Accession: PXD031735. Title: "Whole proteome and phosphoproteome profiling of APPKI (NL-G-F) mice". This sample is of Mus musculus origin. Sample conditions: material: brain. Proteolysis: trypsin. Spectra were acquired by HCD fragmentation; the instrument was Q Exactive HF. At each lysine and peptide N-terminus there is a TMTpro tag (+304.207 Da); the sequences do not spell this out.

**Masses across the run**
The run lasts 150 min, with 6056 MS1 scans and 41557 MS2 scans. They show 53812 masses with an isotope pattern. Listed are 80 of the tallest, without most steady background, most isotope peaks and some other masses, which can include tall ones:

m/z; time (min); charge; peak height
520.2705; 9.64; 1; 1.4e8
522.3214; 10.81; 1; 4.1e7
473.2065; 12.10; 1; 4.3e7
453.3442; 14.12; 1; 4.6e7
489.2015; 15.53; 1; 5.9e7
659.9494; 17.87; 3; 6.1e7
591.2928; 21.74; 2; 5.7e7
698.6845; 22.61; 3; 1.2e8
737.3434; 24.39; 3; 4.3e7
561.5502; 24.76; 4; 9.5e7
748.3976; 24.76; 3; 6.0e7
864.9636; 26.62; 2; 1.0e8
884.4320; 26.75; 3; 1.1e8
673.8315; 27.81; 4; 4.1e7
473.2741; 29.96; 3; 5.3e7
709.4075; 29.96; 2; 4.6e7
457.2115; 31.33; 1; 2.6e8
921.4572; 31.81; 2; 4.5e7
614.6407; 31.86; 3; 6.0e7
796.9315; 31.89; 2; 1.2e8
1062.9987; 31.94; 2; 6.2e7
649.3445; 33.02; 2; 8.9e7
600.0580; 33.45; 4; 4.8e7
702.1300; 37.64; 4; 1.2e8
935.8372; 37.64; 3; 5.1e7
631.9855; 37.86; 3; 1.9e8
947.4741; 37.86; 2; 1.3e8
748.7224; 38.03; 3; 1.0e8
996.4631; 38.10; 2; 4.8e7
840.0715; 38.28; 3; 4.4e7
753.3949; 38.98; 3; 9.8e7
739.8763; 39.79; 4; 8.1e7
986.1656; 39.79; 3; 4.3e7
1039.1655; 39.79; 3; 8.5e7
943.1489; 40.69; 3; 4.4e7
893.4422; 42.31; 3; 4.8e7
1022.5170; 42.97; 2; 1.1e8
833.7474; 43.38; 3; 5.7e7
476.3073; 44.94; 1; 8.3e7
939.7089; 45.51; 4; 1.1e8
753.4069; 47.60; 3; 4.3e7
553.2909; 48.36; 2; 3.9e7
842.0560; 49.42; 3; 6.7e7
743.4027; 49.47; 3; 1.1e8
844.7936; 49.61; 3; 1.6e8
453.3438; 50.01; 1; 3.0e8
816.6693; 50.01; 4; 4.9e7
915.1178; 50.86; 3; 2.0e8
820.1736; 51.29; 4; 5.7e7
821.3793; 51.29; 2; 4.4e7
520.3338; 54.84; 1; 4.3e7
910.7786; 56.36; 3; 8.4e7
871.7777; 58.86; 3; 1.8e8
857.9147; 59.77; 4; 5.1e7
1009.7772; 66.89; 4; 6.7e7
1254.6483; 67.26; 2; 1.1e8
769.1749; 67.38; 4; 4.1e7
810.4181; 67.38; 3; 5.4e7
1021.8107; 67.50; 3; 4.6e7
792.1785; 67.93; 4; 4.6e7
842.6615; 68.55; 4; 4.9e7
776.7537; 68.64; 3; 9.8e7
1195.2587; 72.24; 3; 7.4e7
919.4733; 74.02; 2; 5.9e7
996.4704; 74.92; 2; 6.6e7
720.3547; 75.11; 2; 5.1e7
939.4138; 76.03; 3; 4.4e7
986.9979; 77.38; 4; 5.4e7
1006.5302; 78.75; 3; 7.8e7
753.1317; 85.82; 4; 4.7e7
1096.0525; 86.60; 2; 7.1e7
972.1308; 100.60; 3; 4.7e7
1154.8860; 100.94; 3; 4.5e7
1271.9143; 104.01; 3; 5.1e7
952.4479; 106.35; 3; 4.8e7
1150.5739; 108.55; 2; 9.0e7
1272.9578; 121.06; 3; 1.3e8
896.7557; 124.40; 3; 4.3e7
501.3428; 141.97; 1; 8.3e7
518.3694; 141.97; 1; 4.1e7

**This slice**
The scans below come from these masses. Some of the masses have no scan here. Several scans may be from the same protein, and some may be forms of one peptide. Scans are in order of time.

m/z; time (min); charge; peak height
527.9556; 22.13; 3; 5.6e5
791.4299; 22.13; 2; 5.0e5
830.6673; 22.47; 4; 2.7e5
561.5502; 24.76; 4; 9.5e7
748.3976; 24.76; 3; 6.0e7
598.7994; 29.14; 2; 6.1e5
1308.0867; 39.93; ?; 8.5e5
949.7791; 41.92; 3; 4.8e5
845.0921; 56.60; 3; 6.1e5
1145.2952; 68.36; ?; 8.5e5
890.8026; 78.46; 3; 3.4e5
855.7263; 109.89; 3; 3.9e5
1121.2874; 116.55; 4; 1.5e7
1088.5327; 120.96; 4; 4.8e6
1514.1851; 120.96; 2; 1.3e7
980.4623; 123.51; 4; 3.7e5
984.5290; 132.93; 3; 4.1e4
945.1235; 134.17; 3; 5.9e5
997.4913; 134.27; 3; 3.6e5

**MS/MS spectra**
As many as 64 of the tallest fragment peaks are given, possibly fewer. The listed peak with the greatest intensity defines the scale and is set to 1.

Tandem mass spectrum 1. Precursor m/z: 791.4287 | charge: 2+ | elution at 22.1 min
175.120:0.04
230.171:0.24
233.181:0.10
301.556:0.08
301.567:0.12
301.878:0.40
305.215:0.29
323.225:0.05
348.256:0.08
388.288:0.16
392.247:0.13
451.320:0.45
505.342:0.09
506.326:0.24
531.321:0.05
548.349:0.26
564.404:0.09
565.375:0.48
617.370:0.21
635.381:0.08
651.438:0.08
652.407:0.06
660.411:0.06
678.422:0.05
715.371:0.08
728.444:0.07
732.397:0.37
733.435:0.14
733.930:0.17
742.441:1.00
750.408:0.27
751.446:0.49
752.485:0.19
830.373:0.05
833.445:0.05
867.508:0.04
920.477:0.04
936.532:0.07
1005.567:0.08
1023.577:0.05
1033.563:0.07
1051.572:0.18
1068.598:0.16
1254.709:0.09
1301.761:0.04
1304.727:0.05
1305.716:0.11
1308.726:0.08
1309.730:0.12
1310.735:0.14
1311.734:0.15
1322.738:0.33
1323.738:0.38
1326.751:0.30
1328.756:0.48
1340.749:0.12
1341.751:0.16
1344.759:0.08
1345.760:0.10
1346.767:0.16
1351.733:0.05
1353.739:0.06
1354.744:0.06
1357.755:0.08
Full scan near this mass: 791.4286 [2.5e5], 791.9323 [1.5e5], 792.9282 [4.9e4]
Rank 1: SRS(ph)DTSLK - good
Matched peaks: precursor-H3PO4(2+) at 742.441, y1 at 451.320, b4-H3PO4 at 732.397, cleaved tag at 305.215, b2 at 548.349, b3-H3PO4 at 617.370, y4 at 752.485, b1 at 392.247, y2 at 564.404, y3 at 651.438, b7-H3PO4 at 1033.563, y6-H3PO4 at 936.532, b4 at 830.373, b5-H3PO4 at 833.445, b2-NH3 at 531.321, b6-H3PO4 at 920.477, y5 at 867.508

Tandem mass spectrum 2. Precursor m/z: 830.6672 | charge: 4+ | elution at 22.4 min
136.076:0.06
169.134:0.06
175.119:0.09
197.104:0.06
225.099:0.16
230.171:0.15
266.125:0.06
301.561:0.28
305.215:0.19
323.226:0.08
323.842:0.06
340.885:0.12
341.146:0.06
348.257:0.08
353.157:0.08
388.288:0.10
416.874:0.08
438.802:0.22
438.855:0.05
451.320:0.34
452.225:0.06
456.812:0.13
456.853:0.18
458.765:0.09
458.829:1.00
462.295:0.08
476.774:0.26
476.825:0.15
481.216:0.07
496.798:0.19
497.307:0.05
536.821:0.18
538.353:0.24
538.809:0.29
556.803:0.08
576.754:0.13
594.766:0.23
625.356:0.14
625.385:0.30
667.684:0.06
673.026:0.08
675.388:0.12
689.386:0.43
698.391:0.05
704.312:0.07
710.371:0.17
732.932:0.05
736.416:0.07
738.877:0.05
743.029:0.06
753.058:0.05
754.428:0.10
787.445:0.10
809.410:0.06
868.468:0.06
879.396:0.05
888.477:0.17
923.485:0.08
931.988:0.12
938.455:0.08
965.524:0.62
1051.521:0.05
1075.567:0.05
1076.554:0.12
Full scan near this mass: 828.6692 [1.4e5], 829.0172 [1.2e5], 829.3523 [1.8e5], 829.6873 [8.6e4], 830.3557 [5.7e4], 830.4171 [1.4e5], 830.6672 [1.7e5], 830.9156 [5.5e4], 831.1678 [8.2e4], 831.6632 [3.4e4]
Rank 1: GKES(ph)QEQPVSDSHQQPNESSK at M+1 - firm
Matched peaks: y6 at 965.524, b7-H3PO4(2+) at 689.386, y1 at 451.320, y3 at 625.385, y2 at 538.353, cleaved tag at 305.215, b11-H3PO4(2+) at 888.477, b6-H3PO4(2+) at 625.356, y7-NH3 at 1076.554, b12-H3PO4(2+) at 931.988, b9-H3PO4(2+) at 787.445, y4 at 754.428, internal SHQ at 353.157, b3(2+) at 462.295, y4-H2O at 736.416, internal SHQQ at 481.216, y5 at 868.468, internal PNE at 341.146, y7-H2O at 1075.567

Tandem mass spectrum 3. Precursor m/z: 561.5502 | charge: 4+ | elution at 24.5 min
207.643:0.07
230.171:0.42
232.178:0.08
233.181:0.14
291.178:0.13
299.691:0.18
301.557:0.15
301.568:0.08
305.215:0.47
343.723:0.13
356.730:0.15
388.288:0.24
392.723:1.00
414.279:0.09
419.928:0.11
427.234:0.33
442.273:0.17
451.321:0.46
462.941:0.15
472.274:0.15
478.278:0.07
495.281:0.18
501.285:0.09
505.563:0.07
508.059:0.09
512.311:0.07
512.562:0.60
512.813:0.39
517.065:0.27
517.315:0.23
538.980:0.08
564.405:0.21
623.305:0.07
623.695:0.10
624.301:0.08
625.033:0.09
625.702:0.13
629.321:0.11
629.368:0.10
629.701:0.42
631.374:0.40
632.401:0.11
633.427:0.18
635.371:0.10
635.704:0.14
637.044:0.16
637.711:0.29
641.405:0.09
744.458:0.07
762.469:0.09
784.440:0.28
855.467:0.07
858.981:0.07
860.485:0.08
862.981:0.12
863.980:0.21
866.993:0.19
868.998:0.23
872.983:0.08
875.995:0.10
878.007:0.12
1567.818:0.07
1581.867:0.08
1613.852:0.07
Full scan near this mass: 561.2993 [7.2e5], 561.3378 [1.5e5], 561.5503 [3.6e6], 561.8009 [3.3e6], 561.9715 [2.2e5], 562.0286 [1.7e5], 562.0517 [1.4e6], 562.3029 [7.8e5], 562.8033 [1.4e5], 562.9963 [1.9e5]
Rank 1: HRADS(ph)KES(ph)LK - firm
Matched peaks: b4(2+) at 392.723, cleaved tag at 305.215, y1 at 451.321, b5-H3PO4(2+) at 427.234, b4 at 784.440, y2 at 564.405, y3-H3PO4 at 633.427, b2(2+) at 299.691, b1 at 442.273, b2-NH3(2+) at 291.178, a1 at 414.279, y4-H3PO4 at 762.469

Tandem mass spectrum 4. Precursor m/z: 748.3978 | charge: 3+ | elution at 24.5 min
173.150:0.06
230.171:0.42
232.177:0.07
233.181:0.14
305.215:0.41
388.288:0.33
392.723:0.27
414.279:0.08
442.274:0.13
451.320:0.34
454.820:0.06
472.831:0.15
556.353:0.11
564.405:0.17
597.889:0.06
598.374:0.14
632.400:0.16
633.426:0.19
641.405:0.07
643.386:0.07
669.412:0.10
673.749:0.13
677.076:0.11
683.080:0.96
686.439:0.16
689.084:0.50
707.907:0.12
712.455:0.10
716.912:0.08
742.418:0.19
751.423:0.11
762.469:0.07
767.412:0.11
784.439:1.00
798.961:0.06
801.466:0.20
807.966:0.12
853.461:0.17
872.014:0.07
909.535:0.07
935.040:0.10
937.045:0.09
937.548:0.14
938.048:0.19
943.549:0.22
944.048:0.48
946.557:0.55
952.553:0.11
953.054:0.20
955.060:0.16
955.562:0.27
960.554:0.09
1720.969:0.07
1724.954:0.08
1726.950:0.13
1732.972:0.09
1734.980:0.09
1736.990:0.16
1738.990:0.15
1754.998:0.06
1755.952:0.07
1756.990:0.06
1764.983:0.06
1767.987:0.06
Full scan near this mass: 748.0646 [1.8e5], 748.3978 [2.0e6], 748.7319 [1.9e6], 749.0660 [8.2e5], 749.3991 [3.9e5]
The same neutral mass as scan 3, at another charge and at about the same time. The peaks in common include that scan's b1, b4, b4(2+), y1 and y2.
Rank 1: HRADS(ph)KES(ph)LK - firm
Matched peaks: b4 at 784.439, cleaved tag at 305.215, y1 at 451.320, b4(2+) at 392.723, y3-H3PO4 at 633.426, y2 at 564.405, b5-H3PO4 at 853.461, b2 at 598.374, b1 at 442.274, b7-H3PO4(2+) at 707.907, b4-NH3 at 767.412, b3 at 669.412, a1 at 414.279, b6-H3PO4(2+) at 643.386, y4-H3PO4 at 762.469, y5-H3PO4(2+) at 597.889

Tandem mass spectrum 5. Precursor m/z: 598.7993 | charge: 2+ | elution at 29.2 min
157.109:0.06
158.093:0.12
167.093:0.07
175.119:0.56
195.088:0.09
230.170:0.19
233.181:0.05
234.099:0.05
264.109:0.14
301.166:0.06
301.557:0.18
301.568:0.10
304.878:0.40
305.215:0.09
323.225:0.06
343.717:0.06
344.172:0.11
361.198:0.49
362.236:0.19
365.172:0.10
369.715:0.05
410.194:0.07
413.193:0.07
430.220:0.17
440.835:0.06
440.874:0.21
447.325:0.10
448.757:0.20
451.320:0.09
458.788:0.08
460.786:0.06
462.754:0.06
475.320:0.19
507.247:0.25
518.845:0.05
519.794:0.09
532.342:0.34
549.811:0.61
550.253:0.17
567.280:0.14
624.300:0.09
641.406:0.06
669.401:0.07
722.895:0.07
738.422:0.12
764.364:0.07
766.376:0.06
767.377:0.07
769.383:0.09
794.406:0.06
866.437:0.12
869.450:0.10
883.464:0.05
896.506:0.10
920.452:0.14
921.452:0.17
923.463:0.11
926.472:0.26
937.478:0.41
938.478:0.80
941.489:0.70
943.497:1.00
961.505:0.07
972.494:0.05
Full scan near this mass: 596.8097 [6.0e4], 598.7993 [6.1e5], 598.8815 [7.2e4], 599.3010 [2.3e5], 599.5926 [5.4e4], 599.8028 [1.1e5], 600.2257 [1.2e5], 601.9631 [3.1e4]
Rank 1: GLGHS(ph)WR - firm
Matched peaks: precursor-H3PO4(2+) at 549.811, y1 at 175.119, y2 at 361.198, b3 at 532.342, b2 at 475.320, b1 at 362.236, y3-H3PO4 at 430.220, y4-H3PO4 at 567.280, b5-H3PO4 at 738.422, y1-NH3 at 158.093, y2-NH3 at 344.172, a2 at 447.325, y5-H3PO4 at 624.300, cleaved tag at 305.215, b4 at 669.401, y1-H2O at 157.109, a4 at 641.406, b6-H3PO4(2+) at 462.754, b5-H3PO4(2+) at 369.715

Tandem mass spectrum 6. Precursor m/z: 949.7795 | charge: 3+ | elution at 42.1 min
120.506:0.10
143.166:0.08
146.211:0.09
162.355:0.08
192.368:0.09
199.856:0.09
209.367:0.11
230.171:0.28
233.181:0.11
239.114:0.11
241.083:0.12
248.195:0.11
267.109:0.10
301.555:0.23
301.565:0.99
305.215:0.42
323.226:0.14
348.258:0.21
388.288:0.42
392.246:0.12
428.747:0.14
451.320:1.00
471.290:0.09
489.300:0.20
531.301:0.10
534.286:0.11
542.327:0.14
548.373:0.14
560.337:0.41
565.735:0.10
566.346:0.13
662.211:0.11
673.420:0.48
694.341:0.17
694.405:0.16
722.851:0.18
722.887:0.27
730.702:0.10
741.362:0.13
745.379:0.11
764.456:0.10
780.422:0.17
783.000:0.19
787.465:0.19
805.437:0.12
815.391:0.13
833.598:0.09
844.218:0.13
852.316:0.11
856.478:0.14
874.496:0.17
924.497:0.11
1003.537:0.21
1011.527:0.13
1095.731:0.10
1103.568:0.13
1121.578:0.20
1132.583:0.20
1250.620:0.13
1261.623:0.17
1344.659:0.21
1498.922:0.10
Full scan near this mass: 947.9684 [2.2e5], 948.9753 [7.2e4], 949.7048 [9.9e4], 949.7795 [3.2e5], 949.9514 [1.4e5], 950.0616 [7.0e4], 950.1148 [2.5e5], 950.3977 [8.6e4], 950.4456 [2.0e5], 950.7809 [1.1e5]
Rank 1: PSALNSEEET(ph)HEQSTEQDK - tentative; or PSALNSEEETHEQS(ph)TEQDK - speculative
Positional isomers that this scan does not fully resolve.
Matched peaks, assuming the first: y1 at 451.320, b4 at 673.420, cleaved tag at 305.215, b3 at 560.337, b7 at 1003.537, b10-H3PO4 at 1344.659, b2 at 489.300, y7-H2O at 1121.578, b8 at 1132.583, b5 at 787.465, y9-H2O(2+) at 694.341, b6 at 874.496, b9 at 1261.623, y3 at 694.405, b3-H2O at 542.327, b6-H2O at 856.478, y2 at 566.346, y8-H2O at 1250.620, b11-H3PO4(2+) at 741.362, y6 at 1011.527, y4-H2O at 805.437, internal HE-CO at 239.114, y5 at 924.497, internal HE at 267.109, b2-H2O at 471.290

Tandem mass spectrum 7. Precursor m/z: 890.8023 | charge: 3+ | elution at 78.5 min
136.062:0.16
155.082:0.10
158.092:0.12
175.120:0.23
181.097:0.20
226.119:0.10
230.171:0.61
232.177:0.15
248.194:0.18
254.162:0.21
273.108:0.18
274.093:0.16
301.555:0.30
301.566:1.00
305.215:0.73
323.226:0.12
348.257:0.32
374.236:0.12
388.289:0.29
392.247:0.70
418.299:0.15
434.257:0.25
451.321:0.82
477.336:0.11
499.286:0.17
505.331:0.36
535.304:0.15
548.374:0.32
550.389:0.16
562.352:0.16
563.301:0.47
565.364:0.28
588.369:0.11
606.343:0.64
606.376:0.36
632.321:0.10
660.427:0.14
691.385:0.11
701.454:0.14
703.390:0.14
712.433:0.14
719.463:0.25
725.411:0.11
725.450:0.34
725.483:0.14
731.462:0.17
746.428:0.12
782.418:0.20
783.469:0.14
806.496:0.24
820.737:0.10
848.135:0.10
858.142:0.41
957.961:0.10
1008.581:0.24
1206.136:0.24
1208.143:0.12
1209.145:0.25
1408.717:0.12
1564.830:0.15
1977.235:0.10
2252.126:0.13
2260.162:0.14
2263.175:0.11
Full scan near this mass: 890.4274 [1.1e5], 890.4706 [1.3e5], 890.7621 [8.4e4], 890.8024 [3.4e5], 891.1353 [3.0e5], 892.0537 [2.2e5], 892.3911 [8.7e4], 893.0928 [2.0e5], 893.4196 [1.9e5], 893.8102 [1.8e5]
Rank 1: SLTISAS(ph)GSTTRDPQAFNK at M+1 - tentative; or SLTISASGS(ph)TTRDPQAFNK at M+1 - speculative; or SLTISASGST(ph)TRDPQAFNK at M+1 - speculative; or SLTISASGSTT(ph)RDPQAFNK at M+1 - speculative
Positional isomers that this scan does not fully resolve.
Matched peaks, assuming the first: y1 at 451.321, cleaved tag at 305.215, b1 at 392.247, b2 at 505.331, b3 at 606.376, y2 at 565.364, b4 at 719.463, b5 at 806.496, y6 at 1008.581, b13-H3PO4(2+) at 782.418, y4 at 783.469, b4-H2O at 701.454, y3 at 712.433, a2 at 477.336, b3-H2O at 588.369

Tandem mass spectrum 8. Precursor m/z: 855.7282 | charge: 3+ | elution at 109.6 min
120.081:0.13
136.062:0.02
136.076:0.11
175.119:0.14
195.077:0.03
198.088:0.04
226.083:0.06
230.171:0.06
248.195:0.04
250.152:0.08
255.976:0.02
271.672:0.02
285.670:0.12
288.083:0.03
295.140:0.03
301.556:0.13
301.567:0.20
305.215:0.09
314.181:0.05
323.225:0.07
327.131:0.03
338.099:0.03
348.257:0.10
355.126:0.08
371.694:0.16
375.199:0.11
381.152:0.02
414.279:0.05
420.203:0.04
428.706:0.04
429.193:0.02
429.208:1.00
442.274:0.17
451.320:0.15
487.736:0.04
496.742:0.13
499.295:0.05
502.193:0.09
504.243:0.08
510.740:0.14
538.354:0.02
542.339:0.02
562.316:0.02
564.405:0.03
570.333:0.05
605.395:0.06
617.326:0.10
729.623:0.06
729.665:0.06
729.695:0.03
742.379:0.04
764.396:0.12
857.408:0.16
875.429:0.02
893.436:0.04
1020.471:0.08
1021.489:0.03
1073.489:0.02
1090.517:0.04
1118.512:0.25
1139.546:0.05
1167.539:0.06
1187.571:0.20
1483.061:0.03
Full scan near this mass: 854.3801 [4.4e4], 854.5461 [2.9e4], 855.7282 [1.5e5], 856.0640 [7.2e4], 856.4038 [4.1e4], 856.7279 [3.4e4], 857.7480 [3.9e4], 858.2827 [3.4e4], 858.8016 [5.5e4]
Rank 1: HGAGDDYFIPS(ph)QEFLEAER - firm
Matched peaks: b6(2+) at 429.208, y10-H3PO4 at 1187.571, b1 at 442.274, b6 at 857.408, b5(2+) at 371.694, y1 at 175.119, b7(2+) at 510.740, immonium F at 120.081, b3(2+) at 285.670, y6 at 764.396, y3 at 375.199, immonium Y at 136.076, y5 at 617.326, cleaved tag at 305.215, b2(2+) at 250.152, y4 at 504.243, b7 at 1020.471, b8 at 1167.539, b3 at 570.333, a8 at 1139.546, b4(2+) at 314.181, a1 at 414.279, b2 at 499.295, b6-H2O(2+) at 420.203, y7 at 893.436, b5 at 742.379, y9-H3PO4 at 1090.517, internal GDD at 288.083, y8 at 1021.489, a3 at 542.339, y7-H2O at 875.429

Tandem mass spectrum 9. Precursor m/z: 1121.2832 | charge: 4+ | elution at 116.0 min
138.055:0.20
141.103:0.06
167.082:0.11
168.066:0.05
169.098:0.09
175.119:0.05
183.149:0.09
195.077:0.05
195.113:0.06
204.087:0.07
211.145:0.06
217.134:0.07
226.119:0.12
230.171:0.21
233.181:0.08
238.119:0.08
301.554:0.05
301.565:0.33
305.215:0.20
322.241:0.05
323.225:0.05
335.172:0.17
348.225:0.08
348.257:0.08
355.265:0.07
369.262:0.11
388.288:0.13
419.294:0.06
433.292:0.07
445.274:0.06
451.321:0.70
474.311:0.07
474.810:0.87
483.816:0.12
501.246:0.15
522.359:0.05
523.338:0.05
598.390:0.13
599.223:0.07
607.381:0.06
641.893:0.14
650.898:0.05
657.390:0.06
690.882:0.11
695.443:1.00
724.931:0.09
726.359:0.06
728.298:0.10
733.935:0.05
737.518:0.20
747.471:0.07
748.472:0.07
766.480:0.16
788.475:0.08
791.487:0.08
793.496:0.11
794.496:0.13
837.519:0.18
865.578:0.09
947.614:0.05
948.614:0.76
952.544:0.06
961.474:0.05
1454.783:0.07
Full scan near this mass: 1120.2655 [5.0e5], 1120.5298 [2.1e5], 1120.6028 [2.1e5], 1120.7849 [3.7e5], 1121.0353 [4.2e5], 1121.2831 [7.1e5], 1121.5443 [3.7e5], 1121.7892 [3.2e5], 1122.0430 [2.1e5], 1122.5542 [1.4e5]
Rank 1: unidentified

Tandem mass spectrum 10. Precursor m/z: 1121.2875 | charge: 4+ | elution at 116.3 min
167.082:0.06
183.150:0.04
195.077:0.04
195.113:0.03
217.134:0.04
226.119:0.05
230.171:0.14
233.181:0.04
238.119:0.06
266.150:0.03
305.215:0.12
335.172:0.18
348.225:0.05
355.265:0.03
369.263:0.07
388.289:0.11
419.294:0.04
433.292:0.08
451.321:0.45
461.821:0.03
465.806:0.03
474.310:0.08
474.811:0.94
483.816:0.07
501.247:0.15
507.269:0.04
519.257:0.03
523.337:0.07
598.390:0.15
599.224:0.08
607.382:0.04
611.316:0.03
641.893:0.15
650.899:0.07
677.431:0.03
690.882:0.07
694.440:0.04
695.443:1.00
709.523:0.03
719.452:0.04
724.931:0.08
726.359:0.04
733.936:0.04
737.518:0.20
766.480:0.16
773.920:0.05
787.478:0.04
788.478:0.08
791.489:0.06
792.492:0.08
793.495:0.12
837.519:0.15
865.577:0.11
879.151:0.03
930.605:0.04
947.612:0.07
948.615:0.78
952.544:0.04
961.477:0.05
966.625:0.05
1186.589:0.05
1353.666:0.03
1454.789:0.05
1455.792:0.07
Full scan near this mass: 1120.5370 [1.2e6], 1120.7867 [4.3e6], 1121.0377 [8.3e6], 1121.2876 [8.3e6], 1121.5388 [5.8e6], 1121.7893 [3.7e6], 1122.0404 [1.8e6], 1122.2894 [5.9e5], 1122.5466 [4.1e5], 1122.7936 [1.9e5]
Rank 1: not identified

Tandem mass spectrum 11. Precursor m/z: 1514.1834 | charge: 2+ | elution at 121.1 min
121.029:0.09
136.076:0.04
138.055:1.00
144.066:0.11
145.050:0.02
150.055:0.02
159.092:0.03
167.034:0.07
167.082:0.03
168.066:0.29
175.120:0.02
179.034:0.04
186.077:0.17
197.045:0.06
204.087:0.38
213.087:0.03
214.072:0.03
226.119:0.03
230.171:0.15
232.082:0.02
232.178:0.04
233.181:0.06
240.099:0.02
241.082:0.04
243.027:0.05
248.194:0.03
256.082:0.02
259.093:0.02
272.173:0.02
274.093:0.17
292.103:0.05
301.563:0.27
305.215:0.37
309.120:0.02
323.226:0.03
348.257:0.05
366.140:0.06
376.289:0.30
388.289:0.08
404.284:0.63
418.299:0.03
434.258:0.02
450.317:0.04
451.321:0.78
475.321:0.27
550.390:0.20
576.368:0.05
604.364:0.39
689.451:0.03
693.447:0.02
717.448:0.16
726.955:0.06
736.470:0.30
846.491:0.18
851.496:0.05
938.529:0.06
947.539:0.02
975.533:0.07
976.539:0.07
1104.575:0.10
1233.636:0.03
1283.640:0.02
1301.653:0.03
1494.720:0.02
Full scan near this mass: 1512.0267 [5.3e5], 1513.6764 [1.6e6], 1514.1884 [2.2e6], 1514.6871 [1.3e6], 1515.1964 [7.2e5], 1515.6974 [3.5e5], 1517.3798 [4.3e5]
Rank 1: VAELEEEQS(ph)QGSSS(ph)YSDWVK at M+1 - speculative; or VAELEEEQS(ph)QGSS(ph)SYSDWVK at M+1 - speculative; or VAELEEEQS(ph)QGS(ph)SSYSDWVK at M+1 - speculative; or VAELEEEQSQGS(ph)SS(ph)YSDWVK at M+1 - speculative
Positional isomers that this scan does not fully resolve.
Matched peaks, assuming the first: y1 at 451.321, b1 at 404.284, b3 at 604.364, cleaved tag at 305.215, y3 at 736.470, a1 at 376.289, b2 at 475.321, y2 at 550.390, b5 at 846.491, b4 at 717.448, b7 at 1104.575, b6 isotope at 976.539, b6 at 975.533, y5 at 938.529, a3 at 576.368, y4 at 851.496, immonium Y at 136.076, internal EE-H2O at 241.082, b9-H3PO4 at 1301.653, immonium W at 159.092, a4 at 689.451, a6 at 947.539, internal EE at 259.093

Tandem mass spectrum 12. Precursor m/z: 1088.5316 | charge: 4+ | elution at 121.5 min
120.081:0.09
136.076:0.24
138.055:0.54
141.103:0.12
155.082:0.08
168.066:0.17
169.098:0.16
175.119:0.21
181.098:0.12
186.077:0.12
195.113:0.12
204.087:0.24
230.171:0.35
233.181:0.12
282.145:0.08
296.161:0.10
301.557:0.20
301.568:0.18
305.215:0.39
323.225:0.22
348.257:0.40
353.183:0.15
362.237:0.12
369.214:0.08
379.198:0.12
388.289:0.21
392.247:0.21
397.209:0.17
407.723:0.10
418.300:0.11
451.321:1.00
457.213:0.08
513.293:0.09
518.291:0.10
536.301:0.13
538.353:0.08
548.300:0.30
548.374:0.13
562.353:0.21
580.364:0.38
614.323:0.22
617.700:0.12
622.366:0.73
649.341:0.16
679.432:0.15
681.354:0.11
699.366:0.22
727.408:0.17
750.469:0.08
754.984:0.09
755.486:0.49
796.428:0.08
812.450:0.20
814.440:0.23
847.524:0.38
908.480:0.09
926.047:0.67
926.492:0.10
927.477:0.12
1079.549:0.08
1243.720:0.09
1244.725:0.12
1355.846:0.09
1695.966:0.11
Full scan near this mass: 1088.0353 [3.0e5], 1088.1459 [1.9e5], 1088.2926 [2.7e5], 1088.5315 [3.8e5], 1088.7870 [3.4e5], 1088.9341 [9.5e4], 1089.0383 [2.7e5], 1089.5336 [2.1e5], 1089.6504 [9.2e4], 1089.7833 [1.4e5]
Rank 1: SGSYLNS(ph)S(ph)IN(deam)SAWSEHSLDPEDIRDELKK - speculative; or SGSYLNS(ph)S(ph)INSAWSEHSLDPEDIRDELKK at M+1 - speculative; or SGSYLN(deam)S(ph)S(ph)INSAWSEHSLDPEDIRDELKK - speculative; or SGSYLNS(ph)SINSAWS(ph)EHSLDPEDIRDELKK at M+1 - speculative
Matched peaks, assuming the first: y1 at 451.321, y10(2+) at 926.047, y7(2+) at 755.486, cleaved tag at 305.215, immonium Y at 136.076, b4 at 699.366, b1 at 392.247, b5 at 812.450, b3 at 536.301, y10(3+) at 617.700, b4-H2O at 681.354, b3-H2O at 518.291, b6 at 926.492, b6-H2O at 908.480

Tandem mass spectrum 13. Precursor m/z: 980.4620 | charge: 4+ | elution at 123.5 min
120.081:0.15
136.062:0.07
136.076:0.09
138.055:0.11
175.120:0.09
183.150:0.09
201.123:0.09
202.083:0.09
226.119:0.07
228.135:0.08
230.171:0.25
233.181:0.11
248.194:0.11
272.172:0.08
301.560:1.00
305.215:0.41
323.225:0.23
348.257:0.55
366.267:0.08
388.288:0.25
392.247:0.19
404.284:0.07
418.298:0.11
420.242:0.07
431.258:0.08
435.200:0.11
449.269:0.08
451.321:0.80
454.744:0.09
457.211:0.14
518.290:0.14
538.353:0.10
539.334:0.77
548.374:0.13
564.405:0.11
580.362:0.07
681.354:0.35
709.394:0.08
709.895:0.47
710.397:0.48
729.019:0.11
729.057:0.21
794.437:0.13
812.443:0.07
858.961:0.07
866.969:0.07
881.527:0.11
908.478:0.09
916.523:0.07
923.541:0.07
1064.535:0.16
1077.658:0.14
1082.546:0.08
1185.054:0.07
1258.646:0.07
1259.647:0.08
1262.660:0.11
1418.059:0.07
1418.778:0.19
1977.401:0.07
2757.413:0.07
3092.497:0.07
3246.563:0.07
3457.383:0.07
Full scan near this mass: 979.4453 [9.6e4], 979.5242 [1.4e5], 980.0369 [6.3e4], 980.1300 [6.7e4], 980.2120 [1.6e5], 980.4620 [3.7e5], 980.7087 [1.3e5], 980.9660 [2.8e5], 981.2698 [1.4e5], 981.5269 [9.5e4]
Rank 1: SGS(ph)YLNSSINS(ph)AWSEHSLDPEDIRDELK at M+1 - speculative; or SGS(ph)YLNSSINSAWS(ph)EHSLDPEDIRDELK at M+1 - speculative; or SGS(ph)YLNSSINSAWSEHS(ph)LDPEDIRDELK at M+1 - speculative
Positional isomers that this scan does not fully resolve.
Matched peaks, assuming the first: y1 at 451.321, y6(2+) at 539.334, y9(2+) isotope at 710.397, y9(2+) at 709.895, cleaved tag at 305.215, b4-H3PO4 at 681.354, y9 at 1418.778, b1 at 392.247, b3-H3PO4 at 518.290, y6 at 1077.658, b5-H3PO4 at 794.437, y2 at 564.405, immonium Y at 136.076, b6-H3PO4 at 908.478, b8-H3PO4 at 1082.546, b2-H2O at 431.258, b2 at 449.269, y12-NH3(2+) at 858.961

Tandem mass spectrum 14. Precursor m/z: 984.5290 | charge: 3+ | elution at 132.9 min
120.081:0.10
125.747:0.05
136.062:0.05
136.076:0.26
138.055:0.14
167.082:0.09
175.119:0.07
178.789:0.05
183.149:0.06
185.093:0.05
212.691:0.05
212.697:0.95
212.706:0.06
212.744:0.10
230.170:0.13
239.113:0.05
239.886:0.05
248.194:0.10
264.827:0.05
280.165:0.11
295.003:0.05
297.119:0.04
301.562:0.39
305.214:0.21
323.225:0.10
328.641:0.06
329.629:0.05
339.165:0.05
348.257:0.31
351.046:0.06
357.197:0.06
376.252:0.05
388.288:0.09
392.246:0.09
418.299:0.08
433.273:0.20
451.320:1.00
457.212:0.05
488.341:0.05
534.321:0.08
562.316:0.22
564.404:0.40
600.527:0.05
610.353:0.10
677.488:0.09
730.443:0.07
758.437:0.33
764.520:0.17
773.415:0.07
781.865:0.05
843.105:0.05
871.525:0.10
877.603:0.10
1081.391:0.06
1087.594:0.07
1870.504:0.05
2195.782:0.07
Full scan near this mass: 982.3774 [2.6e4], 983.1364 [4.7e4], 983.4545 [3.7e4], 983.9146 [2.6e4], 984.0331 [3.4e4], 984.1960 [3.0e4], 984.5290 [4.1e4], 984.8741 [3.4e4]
Rank 1: QEPVISESY(ph)NGSTPSILSLIK at M+1 - speculative; or QEPVISESYNGST(ph)PSILSLIK at M+1 - speculative; or QEPVISES(ph)YNGSTPSILSLIK at M+1 - speculative; or QEPVISESYNGSTPS(ph)ILSLIK at M+1 - speculative
Positional isomers that this scan does not fully resolve.
Matched peaks, assuming the first: y1 at 451.320, y2 at 564.404, b4 at 758.437, immonium Y at 136.076, b2 at 562.316, cleaved tag at 305.214, b1 at 433.273, y4 at 764.520, y5 at 877.603, b5 at 871.525, y3 at 677.488, a2 at 534.321, a4 at 730.443, b7 at 1087.594

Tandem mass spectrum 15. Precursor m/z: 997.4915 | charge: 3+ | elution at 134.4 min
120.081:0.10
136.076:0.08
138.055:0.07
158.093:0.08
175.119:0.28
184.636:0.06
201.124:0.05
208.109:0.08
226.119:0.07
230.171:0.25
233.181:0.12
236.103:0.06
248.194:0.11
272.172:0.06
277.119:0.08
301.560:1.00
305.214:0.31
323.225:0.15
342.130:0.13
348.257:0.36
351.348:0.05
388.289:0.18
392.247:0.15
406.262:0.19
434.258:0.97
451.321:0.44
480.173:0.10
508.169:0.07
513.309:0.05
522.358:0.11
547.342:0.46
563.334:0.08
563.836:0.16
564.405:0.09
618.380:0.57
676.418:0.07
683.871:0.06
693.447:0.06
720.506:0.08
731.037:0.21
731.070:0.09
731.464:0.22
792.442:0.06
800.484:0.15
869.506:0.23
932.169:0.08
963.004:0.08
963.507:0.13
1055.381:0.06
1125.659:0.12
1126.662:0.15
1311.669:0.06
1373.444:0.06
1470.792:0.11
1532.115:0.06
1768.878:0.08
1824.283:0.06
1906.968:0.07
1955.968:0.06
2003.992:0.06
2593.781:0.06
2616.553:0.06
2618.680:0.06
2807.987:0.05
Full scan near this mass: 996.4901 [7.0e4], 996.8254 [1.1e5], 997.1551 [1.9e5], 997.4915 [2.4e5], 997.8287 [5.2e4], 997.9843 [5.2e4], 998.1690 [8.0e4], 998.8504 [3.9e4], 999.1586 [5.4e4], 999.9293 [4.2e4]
Rank 1: ELALS(ph)S(ph)PEDLTQDFEELKR at M+2 - fair; or ELALSS(ph)PEDLT(ph)QDFEELKR at M+2 - speculative
Positional isomers that this scan does not fully resolve.
Matched peaks, assuming the first: b1 at 434.258, b3 at 618.380, b2 at 547.342, cleaved tag at 305.214, y1 at 175.119, b4 at 731.464, a1 at 406.262, y6(2+) isotope at 563.836, b5-H3PO4 at 800.484, y6 isotope at 1126.662, internal PED at 342.130, y6 at 1125.659, immonium F at 120.081, y3 at 720.506, y1-NH3 at 158.093, y6(2+) at 563.334, y13-NH3 at 1906.968

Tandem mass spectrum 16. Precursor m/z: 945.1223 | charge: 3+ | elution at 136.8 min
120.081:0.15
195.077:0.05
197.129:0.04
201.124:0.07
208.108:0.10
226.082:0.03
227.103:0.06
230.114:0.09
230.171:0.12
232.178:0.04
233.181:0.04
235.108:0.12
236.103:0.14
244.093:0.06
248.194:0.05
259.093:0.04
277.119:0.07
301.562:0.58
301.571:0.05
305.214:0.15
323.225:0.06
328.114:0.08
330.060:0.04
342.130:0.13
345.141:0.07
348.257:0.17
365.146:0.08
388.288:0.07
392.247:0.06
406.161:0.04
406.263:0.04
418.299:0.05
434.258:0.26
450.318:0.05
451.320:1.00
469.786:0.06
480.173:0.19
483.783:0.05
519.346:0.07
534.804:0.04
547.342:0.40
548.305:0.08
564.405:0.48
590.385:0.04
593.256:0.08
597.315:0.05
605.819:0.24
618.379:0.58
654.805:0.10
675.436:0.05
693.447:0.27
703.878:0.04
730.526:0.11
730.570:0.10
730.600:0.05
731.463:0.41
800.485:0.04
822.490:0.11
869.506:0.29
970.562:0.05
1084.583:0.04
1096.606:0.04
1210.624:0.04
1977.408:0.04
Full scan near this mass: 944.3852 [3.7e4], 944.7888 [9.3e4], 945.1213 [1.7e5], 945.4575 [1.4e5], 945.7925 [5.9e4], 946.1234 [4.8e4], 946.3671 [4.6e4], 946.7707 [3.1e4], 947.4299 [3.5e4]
Rank 1: ELALS(ph)S(ph)PEDLTQDFEELK at M+1 - good
Matched peaks: y1 at 451.320, b3 at 618.379, y2 at 564.405, b4 at 731.463, b2 at 547.342, y3 at 693.447, b1 at 434.258, cleaved tag at 305.214, immonium F at 120.081, internal PED at 342.130, y4 at 822.490, internal TQ at 230.114, internal FE at 277.119, a2 at 519.346, internal TQD at 345.141, internal PE at 227.103, internal QD at 244.093, y3-H2O at 675.436, y6 at 1084.583, a3 at 590.385, b5-H3PO4 at 800.485, internal EE at 259.093, a1 at 406.263, internal FEE at 406.161

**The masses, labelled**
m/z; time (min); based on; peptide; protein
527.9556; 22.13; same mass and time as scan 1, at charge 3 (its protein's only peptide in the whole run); SRS(ph)DTSLK; Fasn (rests on one peptide)
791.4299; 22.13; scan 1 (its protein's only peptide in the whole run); SRS(ph)DTSLK; Fasn (rests on one peptide)
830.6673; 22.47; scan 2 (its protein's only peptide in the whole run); GKES(ph)QEQPVSDSHQQPNESSK at M+1; Sparcl1 (rests on one peptide)
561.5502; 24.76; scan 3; HRADS(ph)KES(ph)LK; Map1a
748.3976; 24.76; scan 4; HRADS(ph)KES(ph)LK; Map1a
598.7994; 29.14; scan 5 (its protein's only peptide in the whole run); GLGHS(ph)WR; Gpr158 (rests on one peptide)
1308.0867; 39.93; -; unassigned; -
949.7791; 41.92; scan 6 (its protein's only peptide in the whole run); PSALNSEEET(ph)HEQSTEQDK (site uncertain); Sparcl1 (rests on one peptide)
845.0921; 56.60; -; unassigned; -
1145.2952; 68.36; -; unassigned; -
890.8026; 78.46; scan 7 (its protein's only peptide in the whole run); SLTISAS(ph)GSTTRDPQAFNK at M+1 (site uncertain); Dmxl1 (rests on one peptide)
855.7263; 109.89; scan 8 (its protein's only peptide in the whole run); HGAGDDYFIPS(ph)QEFLEAER; Sparcl1 (rests on one peptide)
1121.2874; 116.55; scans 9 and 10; unassigned; -
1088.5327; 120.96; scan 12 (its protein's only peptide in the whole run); SGSYLNS(ph)S(ph)IN(deam)SAWSEHSLDPEDIRDELKK (only a guess); Gpr158, if the peptide is right (rests on one peptide)
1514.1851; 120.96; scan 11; VAELEEEQS(ph)QGSSS(ph)YSDWVK at M+1 (only a guess); Map1a, if the peptide is right
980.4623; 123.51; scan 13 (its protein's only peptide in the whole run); SGS(ph)YLNSSINS(ph)AWSEHSLDPEDIRDELK at M+1 (site uncertain); Gpr158 (rests on one peptide)
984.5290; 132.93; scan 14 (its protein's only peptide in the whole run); QEPVISESY(ph)NGSTPSILSLIK at M+1 (site uncertain); Dmxl1 (rests on one peptide)
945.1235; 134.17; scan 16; ELALS(ph)S(ph)PEDLTQDFEELK at M+1; Map1a
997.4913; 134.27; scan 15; ELALS(ph)S(ph)PEDLTQDFEELKR at M+2 (site uncertain); Map1a

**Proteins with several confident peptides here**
- Scans 2, 6 and 8: 3 peptides of SPARC-like protein 1 (Sparcl1, P70663). These scans cover residues 65-83, 152-172 and 343-361 of its 650 residues.
- Scans 3, 4, 15 and 16: 3 peptides of Microtubule-associated protein 1A (Map1a, Q9QYR6). These scans cover residues 315-324 and 522-540 of its 2776 residues. Scan 11 may belong here too.
- Scans 5 and 13: 2 peptides of Metabotropic glycine receptor (Gpr158, Q8C419). These scans cover residues 245-251 and 692-719 of its 1200 residues. Scan 12 may belong here too.
- Scans 7 and 14: 2 peptides of DmX-like protein 1 (Dmxl1, Q6PNC0). These scans cover residues 1244-1264 and 1371-1389 of its 3013 residues.